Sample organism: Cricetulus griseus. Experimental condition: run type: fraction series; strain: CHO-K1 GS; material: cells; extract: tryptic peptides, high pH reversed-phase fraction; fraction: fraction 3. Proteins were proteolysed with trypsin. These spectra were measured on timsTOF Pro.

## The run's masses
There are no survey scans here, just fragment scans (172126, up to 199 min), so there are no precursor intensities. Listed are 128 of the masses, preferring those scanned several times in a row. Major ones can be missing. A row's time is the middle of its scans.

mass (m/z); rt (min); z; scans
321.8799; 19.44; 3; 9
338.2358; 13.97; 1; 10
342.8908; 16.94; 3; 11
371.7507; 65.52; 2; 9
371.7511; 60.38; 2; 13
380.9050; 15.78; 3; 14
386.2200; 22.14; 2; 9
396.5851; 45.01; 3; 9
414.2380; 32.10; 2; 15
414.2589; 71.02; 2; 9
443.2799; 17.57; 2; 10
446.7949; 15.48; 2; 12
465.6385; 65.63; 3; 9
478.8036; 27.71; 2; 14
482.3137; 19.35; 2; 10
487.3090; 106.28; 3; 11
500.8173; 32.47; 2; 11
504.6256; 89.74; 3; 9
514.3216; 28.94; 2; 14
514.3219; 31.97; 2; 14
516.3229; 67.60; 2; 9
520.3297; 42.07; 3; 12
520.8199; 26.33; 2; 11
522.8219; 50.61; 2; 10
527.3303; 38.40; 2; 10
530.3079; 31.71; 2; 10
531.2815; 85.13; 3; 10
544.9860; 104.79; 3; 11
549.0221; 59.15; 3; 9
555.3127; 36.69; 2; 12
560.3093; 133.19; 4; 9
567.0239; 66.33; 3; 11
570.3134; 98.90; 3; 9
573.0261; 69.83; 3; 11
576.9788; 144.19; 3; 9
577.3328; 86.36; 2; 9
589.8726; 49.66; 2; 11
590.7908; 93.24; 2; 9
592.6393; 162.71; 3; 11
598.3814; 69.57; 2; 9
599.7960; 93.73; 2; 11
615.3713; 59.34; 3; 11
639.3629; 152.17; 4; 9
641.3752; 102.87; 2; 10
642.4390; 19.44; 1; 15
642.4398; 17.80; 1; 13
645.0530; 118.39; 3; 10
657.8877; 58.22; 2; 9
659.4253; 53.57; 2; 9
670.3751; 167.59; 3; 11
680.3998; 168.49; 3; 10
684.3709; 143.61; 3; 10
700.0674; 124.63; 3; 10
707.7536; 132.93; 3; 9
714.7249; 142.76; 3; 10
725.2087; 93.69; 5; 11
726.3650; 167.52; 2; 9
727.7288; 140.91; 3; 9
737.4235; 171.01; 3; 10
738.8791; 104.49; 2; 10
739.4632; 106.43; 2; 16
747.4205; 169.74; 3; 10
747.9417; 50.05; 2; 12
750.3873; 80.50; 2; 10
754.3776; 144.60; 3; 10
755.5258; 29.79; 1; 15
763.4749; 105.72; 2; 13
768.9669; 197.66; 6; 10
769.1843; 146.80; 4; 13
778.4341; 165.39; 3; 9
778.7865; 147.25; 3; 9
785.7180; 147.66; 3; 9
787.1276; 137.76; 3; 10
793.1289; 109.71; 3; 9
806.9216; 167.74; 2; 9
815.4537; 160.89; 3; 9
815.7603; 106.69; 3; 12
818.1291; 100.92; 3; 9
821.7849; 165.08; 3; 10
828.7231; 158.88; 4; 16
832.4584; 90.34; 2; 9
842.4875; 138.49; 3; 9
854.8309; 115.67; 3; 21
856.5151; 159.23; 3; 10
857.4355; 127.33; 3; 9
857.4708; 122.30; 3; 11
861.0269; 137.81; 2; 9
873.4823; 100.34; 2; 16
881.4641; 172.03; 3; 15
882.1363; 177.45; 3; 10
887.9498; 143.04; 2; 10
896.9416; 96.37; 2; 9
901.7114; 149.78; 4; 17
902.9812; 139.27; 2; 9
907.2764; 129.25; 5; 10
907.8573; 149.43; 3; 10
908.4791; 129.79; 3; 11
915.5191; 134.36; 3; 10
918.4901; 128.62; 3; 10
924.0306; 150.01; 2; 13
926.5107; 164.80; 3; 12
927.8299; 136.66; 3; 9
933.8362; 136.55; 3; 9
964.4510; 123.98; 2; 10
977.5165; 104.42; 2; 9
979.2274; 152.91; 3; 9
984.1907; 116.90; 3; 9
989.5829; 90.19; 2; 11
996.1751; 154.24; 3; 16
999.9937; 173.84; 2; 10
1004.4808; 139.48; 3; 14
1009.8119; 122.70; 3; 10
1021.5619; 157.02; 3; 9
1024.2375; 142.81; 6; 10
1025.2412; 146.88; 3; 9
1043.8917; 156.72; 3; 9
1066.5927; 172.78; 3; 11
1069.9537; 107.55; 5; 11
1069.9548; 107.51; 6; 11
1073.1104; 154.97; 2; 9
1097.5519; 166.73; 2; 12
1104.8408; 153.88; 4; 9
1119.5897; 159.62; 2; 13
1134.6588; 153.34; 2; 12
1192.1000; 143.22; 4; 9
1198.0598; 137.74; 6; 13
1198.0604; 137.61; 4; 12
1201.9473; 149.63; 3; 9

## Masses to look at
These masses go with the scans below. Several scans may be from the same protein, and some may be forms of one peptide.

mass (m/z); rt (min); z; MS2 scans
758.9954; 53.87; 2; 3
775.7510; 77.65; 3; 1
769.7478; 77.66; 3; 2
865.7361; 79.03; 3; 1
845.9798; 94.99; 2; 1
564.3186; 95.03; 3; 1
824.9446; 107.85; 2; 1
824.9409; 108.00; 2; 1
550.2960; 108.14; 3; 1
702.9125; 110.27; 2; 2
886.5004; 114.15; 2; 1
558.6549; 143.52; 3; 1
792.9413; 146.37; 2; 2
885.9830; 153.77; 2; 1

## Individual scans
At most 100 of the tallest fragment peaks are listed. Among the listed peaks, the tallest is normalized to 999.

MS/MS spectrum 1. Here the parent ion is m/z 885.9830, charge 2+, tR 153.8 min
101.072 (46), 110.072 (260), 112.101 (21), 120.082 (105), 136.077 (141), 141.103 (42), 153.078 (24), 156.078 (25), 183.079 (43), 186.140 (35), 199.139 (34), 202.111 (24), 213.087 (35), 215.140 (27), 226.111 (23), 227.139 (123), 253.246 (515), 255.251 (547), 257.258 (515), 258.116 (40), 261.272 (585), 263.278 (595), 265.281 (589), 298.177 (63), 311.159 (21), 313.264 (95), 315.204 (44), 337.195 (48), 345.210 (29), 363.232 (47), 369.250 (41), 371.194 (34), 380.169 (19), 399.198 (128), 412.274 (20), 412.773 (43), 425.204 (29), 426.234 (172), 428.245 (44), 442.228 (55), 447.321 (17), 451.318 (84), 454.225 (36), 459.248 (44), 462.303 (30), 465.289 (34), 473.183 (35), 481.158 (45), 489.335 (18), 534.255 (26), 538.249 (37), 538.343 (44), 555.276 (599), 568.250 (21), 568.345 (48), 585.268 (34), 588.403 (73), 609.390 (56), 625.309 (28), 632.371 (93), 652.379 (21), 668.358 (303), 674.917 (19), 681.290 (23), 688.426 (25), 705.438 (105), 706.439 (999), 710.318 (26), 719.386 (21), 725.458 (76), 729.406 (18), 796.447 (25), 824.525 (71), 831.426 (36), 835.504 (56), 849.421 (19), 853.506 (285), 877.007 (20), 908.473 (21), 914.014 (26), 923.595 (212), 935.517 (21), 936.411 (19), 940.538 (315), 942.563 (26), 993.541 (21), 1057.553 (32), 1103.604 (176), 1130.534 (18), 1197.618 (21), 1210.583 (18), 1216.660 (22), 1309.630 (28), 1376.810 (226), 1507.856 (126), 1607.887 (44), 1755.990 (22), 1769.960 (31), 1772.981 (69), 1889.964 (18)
Ranked matches:
1. (ac)-ALAQELYSFPASK(tmtpro) 0.99
Source protein: 2'-5' oligoadenylate synthase (Oasl, A0A9J7JR46)
Peak assignments: 101.07 (Imm-Q), 120.08 (Imm-F), 136.08 (Imm-Y), 227.14 (b2), 298.18 (b3), 371.19 (internal QEL), 426.23 (b4), 442.23 (internal LAQE), 451.32 (y1), 534.26 (internal QELY), 538.25 (b5-NH3), 538.34 (y2), 555.28 (b5), 609.39 (y3), 668.36 (b6), 688.43 (y4-H2O), 706.44 (y4), 831.43 (b7), 835.50 (y5-H2O), 853.51 (y5), 940.54 (y6), 1103.60 (y7)

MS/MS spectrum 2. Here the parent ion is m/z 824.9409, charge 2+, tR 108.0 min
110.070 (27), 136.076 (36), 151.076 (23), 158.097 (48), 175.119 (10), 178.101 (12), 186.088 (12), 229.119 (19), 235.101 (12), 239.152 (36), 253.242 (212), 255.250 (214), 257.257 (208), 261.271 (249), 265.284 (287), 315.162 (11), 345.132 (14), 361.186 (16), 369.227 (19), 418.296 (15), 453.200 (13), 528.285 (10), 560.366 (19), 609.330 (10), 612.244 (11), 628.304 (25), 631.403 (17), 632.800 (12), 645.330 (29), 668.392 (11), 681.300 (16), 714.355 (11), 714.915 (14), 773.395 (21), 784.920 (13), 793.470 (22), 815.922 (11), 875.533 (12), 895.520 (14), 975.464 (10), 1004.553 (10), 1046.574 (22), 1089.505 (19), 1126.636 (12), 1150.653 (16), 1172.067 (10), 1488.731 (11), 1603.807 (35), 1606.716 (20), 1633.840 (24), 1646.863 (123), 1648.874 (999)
Ranked matches:
1. (tmtpro)-AALNAMQPPEFR 0.90
Source protein: VMA21 vacuolar H+-ATPase homolog (S. cerevisiae) (Vma21, G3I4B1)
Peak assignments: 175.12 (y1), 560.37 (b3), 628.30 (y5-NH3), 645.33 (y5), 773.40 (y6), 815.92 (prec-H2O++), 975.46 (y8), 1004.55 (b7), 1089.51 (y9), 1648.87 (prec)

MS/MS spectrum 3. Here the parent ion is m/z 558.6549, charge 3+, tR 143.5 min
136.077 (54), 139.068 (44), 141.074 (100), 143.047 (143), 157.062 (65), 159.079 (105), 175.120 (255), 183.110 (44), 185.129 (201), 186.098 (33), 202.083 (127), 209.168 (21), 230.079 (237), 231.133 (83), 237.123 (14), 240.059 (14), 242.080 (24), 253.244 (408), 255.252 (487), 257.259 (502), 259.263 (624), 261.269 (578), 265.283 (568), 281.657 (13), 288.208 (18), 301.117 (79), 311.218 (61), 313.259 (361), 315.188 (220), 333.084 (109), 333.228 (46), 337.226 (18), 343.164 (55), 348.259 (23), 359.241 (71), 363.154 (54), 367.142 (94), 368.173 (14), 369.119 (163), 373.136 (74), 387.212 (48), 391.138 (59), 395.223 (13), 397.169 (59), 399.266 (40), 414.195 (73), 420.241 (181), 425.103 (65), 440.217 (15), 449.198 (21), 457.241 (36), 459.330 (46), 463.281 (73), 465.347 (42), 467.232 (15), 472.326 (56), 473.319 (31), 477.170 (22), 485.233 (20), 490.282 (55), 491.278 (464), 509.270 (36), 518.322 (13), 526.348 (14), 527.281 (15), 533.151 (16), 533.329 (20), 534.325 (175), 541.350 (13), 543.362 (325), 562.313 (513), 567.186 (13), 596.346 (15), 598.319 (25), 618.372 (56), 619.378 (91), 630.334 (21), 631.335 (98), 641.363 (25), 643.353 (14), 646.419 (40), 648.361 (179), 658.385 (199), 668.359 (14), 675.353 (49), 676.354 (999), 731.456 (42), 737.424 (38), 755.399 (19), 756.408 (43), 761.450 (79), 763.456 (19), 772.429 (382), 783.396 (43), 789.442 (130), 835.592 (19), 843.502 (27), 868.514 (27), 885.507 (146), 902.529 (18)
Ranked matches:
1. (tmtpro)-DAANLLNDALAIR 0.99
Source protein: Kinesin light chain (Klc1, A0A9J7H2Q7)
Peak assignments: 175.12 (y1), 288.21 (y2), 359.24 (y3), 414.20 (internal LNDA), 420.24 (b1), 463.28 (a2), 472.33 (y4), 491.28 (b2), 534.33 (a3), 543.36 (y5), 562.31 (b3), 641.36 (y6-NH3), 648.36 (a4), 658.39 (y6), 676.35 (b4), 755.40 (y7-NH3), 761.45 (a5), 772.43 (y7), 789.44 (b5), 885.51 (y8), 902.53 (b6)

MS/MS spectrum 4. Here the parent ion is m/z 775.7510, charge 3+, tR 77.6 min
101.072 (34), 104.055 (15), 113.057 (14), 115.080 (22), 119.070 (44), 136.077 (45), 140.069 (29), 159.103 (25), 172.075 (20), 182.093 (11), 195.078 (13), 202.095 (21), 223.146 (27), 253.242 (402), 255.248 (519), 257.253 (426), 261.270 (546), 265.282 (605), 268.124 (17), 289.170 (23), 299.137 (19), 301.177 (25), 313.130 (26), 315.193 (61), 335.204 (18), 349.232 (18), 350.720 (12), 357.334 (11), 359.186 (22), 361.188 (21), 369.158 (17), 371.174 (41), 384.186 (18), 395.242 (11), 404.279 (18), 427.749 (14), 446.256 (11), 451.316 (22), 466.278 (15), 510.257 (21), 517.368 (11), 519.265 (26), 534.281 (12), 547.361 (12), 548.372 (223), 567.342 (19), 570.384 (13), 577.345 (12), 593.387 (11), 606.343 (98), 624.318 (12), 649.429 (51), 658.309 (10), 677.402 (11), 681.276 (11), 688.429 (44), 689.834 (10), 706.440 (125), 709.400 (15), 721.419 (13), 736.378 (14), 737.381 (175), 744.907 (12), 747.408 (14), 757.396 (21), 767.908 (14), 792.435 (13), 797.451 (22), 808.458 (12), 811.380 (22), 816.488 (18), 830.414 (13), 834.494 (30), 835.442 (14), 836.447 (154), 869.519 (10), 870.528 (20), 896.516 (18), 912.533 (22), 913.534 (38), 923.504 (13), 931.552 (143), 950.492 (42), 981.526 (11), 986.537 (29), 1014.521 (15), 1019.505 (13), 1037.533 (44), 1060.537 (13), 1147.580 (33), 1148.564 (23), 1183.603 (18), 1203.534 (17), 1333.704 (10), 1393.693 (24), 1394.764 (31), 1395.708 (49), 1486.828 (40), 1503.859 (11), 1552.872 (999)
Ranked matches:
1. (tmtpro)-SDVMVNSQQTPQGTPK(tmtpro) 0.99
Source protein: Paralemmin-1 (H671_5g15072, A0A061I538)
Peak assignments: 101.07 (Imm-Q), 104.06 (Imm-M), 384.19 (internal TPQG), 451.32 (y1), 466.28 (y6++), 548.37 (y2), 606.34 (b3), 649.43 (y3), 688.43 (y4-H2O), 706.44 (y4), 737.38 (b4), 808.46 (a5), 816.49 (y5-H2O), 834.49 (y5), 836.45 (b5), 913.53 (y6-H2O), 931.55 (y6), 950.49 (b6), 1019.51 (b7-H2O), 1037.53 (b7), 1147.58 (b8-H2O), 1148.56 (b8-NH3)

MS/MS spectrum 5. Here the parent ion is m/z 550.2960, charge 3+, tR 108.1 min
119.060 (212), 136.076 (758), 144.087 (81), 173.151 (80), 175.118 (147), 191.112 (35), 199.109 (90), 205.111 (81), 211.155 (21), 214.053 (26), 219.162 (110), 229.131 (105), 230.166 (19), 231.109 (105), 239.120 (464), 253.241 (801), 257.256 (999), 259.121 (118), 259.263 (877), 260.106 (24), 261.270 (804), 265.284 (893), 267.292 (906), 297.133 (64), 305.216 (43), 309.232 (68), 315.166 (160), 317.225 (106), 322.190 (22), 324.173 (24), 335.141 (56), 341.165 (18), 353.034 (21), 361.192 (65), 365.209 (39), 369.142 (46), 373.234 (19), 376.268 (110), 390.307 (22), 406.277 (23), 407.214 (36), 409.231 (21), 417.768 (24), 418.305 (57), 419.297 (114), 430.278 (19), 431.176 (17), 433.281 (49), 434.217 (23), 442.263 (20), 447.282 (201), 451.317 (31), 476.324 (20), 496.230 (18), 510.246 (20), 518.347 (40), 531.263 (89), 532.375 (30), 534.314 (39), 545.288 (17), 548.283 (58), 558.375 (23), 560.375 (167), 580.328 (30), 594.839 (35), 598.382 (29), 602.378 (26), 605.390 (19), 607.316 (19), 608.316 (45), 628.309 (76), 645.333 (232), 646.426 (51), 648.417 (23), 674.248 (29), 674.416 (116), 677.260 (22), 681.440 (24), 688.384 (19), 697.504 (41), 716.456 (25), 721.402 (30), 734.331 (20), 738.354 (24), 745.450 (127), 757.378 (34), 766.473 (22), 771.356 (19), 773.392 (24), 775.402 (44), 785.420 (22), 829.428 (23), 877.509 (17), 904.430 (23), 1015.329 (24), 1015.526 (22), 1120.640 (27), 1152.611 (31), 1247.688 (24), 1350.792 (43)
Same neutral mass as scan 2, in a different charge state and at about the same time. Shared peaks include scan 2's b3, y1, y5 and y6.
Ranked matches:
1. (tmtpro)-AALNAMQPPEFR 0.90
Source protein: VMA21 vacuolar H+-ATPase homolog (S. cerevisiae) (Vma21, G3I4B1)
Peak assignments: 175.12 (y1), 305.22 (whole tag), 322.19 (y2), 419.30 (a2), 447.28 (b2), 531.26 (y4-NH3), 532.38 (a3), 548.28 (y4), 560.38 (b3), 628.31 (y5-NH3), 645.33 (y5), 674.42 (b4), 745.45 (b5), 773.39 (y6), 904.43 (y7)

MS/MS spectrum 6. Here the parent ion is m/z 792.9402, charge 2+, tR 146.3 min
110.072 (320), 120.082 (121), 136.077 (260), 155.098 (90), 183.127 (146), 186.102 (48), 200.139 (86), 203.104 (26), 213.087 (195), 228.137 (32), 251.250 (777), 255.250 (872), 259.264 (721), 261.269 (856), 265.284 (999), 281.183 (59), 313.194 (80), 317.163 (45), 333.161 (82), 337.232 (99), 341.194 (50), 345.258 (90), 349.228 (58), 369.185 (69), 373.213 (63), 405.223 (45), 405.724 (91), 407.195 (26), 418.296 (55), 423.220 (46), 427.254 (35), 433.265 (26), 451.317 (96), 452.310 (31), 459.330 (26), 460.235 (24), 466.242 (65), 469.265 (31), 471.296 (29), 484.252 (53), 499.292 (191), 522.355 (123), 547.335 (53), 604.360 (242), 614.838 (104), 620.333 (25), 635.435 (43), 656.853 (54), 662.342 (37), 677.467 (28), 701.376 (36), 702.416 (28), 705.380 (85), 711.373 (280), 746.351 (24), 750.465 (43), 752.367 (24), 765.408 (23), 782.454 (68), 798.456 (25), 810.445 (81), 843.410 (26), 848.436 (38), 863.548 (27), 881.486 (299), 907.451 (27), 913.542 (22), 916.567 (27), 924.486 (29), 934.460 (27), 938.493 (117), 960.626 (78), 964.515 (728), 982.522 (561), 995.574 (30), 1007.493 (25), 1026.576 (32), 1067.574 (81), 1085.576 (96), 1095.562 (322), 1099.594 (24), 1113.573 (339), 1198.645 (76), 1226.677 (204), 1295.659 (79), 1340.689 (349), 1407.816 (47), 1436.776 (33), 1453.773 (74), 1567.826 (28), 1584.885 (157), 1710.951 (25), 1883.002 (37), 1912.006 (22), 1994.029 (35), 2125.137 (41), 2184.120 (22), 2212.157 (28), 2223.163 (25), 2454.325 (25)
Ranked matches:
1. (tmtpro)-GHPDVATMLNIL 0.99
Source protein: a variant or close relative of Kinesin light chain (Klc1, A0A9J7H2Q7)
Peak assignments: 110.07 (Imm-H), 471.30 (a2), 499.29 (b2), 662.34 (b10-NH3++), 711.37 (b4), 810.45 (b5), 881.49 (b6), 964.52 (b7-H2O), 982.52 (b7), 1085.58 (a8), 1095.56 (b8-H2O), 1113.57 (b8), 1340.69 (b10), 1453.77 (b11)

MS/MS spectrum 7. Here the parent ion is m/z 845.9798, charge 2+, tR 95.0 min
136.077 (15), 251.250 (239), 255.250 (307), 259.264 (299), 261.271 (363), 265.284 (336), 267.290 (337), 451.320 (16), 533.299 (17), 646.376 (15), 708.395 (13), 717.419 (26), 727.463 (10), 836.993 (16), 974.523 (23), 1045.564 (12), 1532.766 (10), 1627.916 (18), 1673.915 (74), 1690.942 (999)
Ranked matches:
1. (tmtpro)-NNLASC(cam)YLK(tmtpro) 0.90
Source protein: Kinesin light chain (Klc1, A0A9J7H2Q7)
Peak assignments: 136.08 (Imm-Y), 451.32 (y1), 533.30 (b2), 646.38 (b3), 717.42 (b4), 727.46 (y3), 974.52 (y5), 1045.56 (y6), 1690.94 (prec)

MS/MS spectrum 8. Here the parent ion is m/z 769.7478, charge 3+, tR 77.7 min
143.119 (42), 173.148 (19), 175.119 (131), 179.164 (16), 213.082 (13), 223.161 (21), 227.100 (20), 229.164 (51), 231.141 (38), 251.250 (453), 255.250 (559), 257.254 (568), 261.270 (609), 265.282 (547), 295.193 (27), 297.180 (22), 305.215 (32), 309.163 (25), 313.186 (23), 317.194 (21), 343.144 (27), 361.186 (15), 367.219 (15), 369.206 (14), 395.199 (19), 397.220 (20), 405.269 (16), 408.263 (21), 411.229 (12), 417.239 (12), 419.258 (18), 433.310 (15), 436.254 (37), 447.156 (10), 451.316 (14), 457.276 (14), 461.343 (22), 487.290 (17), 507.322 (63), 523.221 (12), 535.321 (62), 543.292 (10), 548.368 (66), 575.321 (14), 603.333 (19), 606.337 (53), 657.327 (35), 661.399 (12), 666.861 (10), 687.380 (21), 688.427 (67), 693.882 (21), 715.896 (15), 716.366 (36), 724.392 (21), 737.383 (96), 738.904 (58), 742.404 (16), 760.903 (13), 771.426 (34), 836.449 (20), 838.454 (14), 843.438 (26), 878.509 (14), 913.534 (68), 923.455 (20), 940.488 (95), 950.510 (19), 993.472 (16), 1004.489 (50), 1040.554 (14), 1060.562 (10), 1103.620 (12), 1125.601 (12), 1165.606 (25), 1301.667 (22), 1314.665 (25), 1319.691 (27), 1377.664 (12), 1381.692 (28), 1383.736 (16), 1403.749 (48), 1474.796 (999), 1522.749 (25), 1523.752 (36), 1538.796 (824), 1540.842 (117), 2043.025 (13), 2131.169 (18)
Ranked matches:
1. (tmtpro)-SDVMVNSQQTPQGT(-h2o)PK(tmtpro) 0.40
2. another sequence or form 0.60
Source protein: Paralemmin-1 (H671_5g15072, A0A061I538), if the peptide is right
Peak assignments: 305.22 (whole tag), 433.31 (y1-H2O), 451.32 (y1), 457.28 (y6++), 548.37 (y2), 606.34 (b3), 688.43 (y4), 737.38 (b4), 836.45 (b5), 913.53 (y6), 950.51 (b6), 1125.60 (y8-NH3), 1165.61 (b8), 1377.66 (b10-NH3)

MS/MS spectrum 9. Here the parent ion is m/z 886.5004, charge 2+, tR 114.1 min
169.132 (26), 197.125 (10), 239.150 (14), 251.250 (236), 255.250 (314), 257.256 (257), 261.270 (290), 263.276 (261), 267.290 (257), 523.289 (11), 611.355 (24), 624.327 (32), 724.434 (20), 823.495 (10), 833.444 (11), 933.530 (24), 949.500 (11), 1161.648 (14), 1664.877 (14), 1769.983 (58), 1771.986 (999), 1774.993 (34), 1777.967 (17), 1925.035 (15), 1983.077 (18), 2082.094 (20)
Ranked matches:
1. (tmtpro)-MSTPVEVLC(cam)K(tmtpro) 0.90
Source protein: Casein kinase I isoform alpha (Csnk1a1, A0A9J7FEY2)
Peak assignments: 523.29 (b2), 611.36 (y2), 624.33 (b3), 724.43 (y3), 823.50 (y4), 949.50 (b6), 1161.65 (b8), 1771.99 (prec)

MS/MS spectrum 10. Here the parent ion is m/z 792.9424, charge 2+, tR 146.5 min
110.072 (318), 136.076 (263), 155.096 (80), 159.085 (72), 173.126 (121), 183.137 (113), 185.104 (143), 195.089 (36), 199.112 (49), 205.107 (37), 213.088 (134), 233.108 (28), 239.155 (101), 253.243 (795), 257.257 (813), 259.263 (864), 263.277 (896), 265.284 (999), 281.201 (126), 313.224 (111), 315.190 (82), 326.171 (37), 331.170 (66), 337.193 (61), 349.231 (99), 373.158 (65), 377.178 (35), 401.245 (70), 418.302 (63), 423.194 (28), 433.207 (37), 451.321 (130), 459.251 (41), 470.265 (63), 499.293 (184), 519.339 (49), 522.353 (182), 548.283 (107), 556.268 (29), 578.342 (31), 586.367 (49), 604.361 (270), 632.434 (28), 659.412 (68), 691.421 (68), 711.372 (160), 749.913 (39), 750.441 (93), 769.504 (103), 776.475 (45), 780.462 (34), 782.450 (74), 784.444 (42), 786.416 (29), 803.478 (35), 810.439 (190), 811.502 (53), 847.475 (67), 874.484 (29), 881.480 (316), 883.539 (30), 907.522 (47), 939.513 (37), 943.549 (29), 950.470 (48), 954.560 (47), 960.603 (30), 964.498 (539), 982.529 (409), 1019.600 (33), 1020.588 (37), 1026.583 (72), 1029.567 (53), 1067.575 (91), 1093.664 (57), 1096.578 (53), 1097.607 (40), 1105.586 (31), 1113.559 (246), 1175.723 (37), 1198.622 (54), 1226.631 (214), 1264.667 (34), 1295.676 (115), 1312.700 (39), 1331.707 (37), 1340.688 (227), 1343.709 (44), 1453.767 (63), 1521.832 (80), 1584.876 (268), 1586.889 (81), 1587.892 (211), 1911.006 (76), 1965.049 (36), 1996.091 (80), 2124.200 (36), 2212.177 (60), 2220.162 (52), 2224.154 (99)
The same precursor as scan 6 and at about the same time. The peaks in common include that scan's b2, b4, b5, b6, b7, b8, b10 and b11.
Ranked matches:
1. (tmtpro)-GHPDVATMLNIL 0.99
Source protein: a variant or close relative of Kinesin light chain (Klc1, A0A9J7H2Q7)
Peak assignments: 110.07 (Imm-H), 499.29 (b2), 548.28 (b8-H2O++), 578.34 (b3-H2O), 711.37 (b4), 810.44 (b5), 881.48 (b6), 964.50 (b7-H2O), 982.53 (b7), 1113.56 (b8), 1226.63 (b9), 1312.70 (a10), 1340.69 (b10), 1453.77 (b11), 1584.88 (prec)

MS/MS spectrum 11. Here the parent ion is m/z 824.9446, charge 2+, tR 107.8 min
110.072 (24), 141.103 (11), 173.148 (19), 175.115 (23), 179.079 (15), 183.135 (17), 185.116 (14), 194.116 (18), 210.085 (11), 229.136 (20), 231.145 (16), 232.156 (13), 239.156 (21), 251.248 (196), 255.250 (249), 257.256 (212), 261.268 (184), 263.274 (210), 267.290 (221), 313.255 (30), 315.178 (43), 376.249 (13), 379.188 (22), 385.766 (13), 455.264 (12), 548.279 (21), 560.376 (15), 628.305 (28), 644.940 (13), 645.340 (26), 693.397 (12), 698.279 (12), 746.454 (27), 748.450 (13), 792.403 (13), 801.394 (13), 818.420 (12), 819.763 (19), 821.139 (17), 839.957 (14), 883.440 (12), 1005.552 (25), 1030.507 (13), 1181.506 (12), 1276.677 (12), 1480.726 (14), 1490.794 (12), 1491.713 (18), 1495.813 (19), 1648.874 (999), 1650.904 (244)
The same neutral mass as scan 5, in a different charge state and at about the same time. The peaks in common include that scan's b3, y4 and y5.
Ranked matches:
1. (tmtpro)-AALNAMQPPEFR 0.90
Source protein: VMA21 vacuolar H+-ATPase homolog (S. cerevisiae) (Vma21, G3I4B1)
Peak assignments: 376.25 (b1), 548.28 (y4), 560.38 (b3), 628.31 (y5-NH3), 645.34 (y5), 1648.87 (prec)

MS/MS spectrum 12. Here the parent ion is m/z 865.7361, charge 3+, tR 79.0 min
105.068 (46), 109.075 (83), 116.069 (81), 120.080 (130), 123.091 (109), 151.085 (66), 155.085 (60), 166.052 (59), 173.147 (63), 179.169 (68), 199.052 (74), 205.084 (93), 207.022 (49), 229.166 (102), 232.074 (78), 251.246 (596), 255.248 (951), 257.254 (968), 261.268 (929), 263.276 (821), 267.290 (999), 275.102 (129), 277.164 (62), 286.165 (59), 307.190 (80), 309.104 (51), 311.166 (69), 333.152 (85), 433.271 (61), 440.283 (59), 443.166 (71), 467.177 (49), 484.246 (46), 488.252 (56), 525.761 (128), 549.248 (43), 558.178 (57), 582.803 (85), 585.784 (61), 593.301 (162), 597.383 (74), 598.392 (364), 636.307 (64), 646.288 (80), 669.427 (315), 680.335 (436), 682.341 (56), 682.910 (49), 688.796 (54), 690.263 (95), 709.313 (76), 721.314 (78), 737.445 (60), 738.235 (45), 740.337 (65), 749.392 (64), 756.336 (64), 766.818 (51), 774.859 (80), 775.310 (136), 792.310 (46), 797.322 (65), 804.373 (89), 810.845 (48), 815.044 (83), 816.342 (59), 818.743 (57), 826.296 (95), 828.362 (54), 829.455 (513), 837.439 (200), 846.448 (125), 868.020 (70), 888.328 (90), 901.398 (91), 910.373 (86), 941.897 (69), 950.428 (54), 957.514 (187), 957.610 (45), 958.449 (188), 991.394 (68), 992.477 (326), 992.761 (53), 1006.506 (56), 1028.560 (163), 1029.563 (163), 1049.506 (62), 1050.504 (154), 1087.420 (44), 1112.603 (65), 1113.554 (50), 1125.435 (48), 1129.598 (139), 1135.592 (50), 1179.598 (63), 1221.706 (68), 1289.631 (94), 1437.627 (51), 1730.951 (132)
Ranked matches:
1. (tmtpro)-QC(cam)SPSQGPC(cam)C(cam)TAQC(cam)AFK(tmtpro) 0.99
Source protein: Disintegrin and metalloproteinase domain-containing protein 10 (Adam10, A0A9J7JMM9)
Peak assignments: 120.08 (Imm-F), 433.27 (b1), 593.30 (b2), 598.39 (y2), 636.31 (y8-H2O++), 669.43 (y3), 680.34 (b3), 829.46 (y4), 901.40 (y13-NH3++), 957.51 (y5), 958.45 (y14++), 992.48 (b6), 1028.56 (y6), 1029.56 (y6 iso1), 1049.51 (b7), 1129.60 (y7), 1289.63 (y8)

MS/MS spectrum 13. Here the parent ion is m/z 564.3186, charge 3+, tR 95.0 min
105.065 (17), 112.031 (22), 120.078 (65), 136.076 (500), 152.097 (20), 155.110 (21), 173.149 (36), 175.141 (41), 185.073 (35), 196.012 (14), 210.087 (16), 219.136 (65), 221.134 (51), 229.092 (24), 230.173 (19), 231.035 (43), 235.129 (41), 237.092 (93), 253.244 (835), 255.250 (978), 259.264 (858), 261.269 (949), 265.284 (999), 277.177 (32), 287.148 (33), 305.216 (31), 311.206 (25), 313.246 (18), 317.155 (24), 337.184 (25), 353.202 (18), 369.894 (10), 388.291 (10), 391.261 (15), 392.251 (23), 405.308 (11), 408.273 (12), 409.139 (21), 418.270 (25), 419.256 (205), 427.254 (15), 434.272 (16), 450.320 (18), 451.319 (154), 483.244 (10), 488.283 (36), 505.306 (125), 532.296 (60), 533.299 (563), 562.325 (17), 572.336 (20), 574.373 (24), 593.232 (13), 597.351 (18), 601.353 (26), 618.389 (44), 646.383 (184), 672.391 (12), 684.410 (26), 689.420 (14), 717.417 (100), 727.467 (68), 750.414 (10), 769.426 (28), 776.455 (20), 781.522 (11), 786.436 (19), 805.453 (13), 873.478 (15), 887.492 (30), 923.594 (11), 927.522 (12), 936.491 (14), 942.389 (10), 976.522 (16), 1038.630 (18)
Same neutral mass as scan 7, in a different charge state and at about the same time. Recurring here: that scan's b2, b3, b4, y1 and y3.
Ranked matches:
1. (tmtpro)-NNLASC(cam)YLK(tmtpro) 0.99
Source protein: Kinesin light chain (Klc1, A0A9J7H2Q7)
Peak assignments: 136.08 (Imm-Y), 305.22 (whole tag), 391.26 (a1), 419.26 (b1), 451.32 (y1), 505.31 (a2), 533.30 (b2), 618.39 (a3), 646.38 (b3), 689.42 (a4), 717.42 (b4), 727.47 (y3), 786.44 (b5-H2O), 887.49 (y4)

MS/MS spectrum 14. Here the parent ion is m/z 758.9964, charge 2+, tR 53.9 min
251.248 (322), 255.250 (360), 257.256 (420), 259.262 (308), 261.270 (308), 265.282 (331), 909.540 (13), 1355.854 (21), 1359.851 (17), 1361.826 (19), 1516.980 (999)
Ranked matches: no reliable match

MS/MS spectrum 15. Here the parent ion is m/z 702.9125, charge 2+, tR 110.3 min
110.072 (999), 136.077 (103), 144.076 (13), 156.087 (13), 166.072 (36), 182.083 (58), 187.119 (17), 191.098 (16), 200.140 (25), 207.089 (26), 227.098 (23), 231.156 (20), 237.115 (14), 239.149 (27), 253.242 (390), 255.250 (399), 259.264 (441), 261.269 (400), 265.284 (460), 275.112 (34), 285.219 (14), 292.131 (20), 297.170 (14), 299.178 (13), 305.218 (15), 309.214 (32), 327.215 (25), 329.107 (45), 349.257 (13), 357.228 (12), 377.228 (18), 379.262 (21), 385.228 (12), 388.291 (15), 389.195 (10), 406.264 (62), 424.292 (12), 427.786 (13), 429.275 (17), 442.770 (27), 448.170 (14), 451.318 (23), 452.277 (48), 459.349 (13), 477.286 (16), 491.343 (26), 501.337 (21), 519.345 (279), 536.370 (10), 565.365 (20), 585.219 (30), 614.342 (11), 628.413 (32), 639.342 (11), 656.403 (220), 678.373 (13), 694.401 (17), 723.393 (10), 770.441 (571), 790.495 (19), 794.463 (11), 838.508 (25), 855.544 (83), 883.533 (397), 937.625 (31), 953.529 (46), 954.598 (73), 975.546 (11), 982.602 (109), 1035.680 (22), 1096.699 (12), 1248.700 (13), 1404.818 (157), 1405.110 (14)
Ranked matches:
1. (tmtpro)-TLHNLVIQY 0.98
Source protein: Kinesin light chain (Klc1, A0A9J7H2Q7)
Peak assignments: 110.07 (Imm-H), 136.08 (Imm-Y), 182.08 (y1), 292.13 (y2-H2O), 406.26 (b1), 491.34 (a2), 501.34 (b2-H2O), 519.35 (b2), 628.41 (a3), 656.40 (b3), 694.40 (prec-NH3++), 770.44 (b4), 855.54 (a5), 883.53 (b5), 982.60 (b6), 1404.82 (prec)

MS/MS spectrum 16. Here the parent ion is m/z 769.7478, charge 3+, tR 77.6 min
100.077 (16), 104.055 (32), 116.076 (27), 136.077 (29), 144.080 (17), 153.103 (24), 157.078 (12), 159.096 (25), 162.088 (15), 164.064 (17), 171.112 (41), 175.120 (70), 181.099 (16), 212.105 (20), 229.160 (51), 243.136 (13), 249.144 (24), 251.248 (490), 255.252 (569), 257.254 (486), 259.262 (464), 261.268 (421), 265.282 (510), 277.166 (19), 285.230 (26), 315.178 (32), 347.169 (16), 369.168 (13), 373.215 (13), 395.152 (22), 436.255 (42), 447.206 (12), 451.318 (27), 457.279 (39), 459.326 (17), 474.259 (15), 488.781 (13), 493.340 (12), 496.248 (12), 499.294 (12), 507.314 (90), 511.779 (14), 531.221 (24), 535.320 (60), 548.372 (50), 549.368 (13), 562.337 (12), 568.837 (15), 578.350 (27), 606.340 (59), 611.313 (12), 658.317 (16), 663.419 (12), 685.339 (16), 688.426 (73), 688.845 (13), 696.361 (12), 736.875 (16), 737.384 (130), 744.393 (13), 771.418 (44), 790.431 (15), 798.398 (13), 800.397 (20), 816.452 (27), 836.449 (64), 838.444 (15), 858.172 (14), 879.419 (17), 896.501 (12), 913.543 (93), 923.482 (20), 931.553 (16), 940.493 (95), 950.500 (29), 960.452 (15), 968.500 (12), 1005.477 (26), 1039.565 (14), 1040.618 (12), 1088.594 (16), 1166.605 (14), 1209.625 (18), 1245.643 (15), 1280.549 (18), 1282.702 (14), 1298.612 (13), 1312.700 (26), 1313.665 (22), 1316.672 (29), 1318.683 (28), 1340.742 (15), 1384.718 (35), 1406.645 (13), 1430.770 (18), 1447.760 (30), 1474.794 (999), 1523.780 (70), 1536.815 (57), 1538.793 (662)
Ranked matches:
1. (tmtpro)-SDVMVNSQQTPQGT(-h2o)PK(tmtpro) 0.20
2. (tmtpro)-SDVMVNSQQT(-h2o)PQGTPK(tmtpro) 0.10
3. (tmtpro)-SDVMVNS(-h2o)QQTPQGTPK(tmtpro) 0.05
4. another sequence or form 0.65
Too few site-determining ions to place the modification firmly.
Source protein: Paralemmin-1 (H671_5g15072, A0A061I538), if the peptide is right
Peak assignments, assuming the first: 104.06 (Imm-M), 451.32 (y1), 457.28 (y6++), 499.29 (y7-NH3++), 548.37 (y2), 578.35 (a3), 606.34 (b3), 688.43 (y4), 737.38 (b4), 836.45 (b5), 896.50 (y6-NH3), 913.54 (y6), 950.50 (b6)

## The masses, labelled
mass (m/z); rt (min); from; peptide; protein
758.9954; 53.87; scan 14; unknown; -
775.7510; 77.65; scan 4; (tmtpro)-SDVMVNSQQTPQGTPK(tmtpro); Paralemmin-1 (A0A061I538)
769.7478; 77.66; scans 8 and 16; (tmtpro)-SDVMVNSQQTPQGT(-h2o)PK(tmtpro) (only a guess); Paralemmin-1 (A0A061I538), if the peptide is right
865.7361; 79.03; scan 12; (tmtpro)-QC(cam)SPSQGPC(cam)C(cam)TAQC(cam)AFK(tmtpro); Adam10
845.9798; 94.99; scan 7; (tmtpro)-NNLASC(cam)YLK(tmtpro); Klc1
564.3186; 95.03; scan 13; (tmtpro)-NNLASC(cam)YLK(tmtpro); Klc1
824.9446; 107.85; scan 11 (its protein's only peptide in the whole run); (tmtpro)-AALNAMQPPEFR; Vma21 (rests on one peptide)
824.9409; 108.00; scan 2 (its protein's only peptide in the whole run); (tmtpro)-AALNAMQPPEFR; Vma21 (rests on one peptide)
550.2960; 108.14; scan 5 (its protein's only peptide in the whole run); (tmtpro)-AALNAMQPPEFR; Vma21 (rests on one peptide)
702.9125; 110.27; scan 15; (tmtpro)-TLHNLVIQY; Klc1
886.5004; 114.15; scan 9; (tmtpro)-MSTPVEVLC(cam)K(tmtpro); Csnk1a1
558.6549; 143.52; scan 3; (tmtpro)-DAANLLNDALAIR; Klc1
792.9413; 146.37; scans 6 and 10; (tmtpro)-GHPDVATMLNIL; a variant or close relative of Klc1
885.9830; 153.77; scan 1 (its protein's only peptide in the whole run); (ac)-ALAQELYSFPASK(tmtpro); Oasl (rests on one peptide)

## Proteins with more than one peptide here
- Scans 3, 6, 7, 10, 13 and 15: 4 peptides of Kinesin light chain (Klc1, A0A9J7H2Q7) or of its close relatives.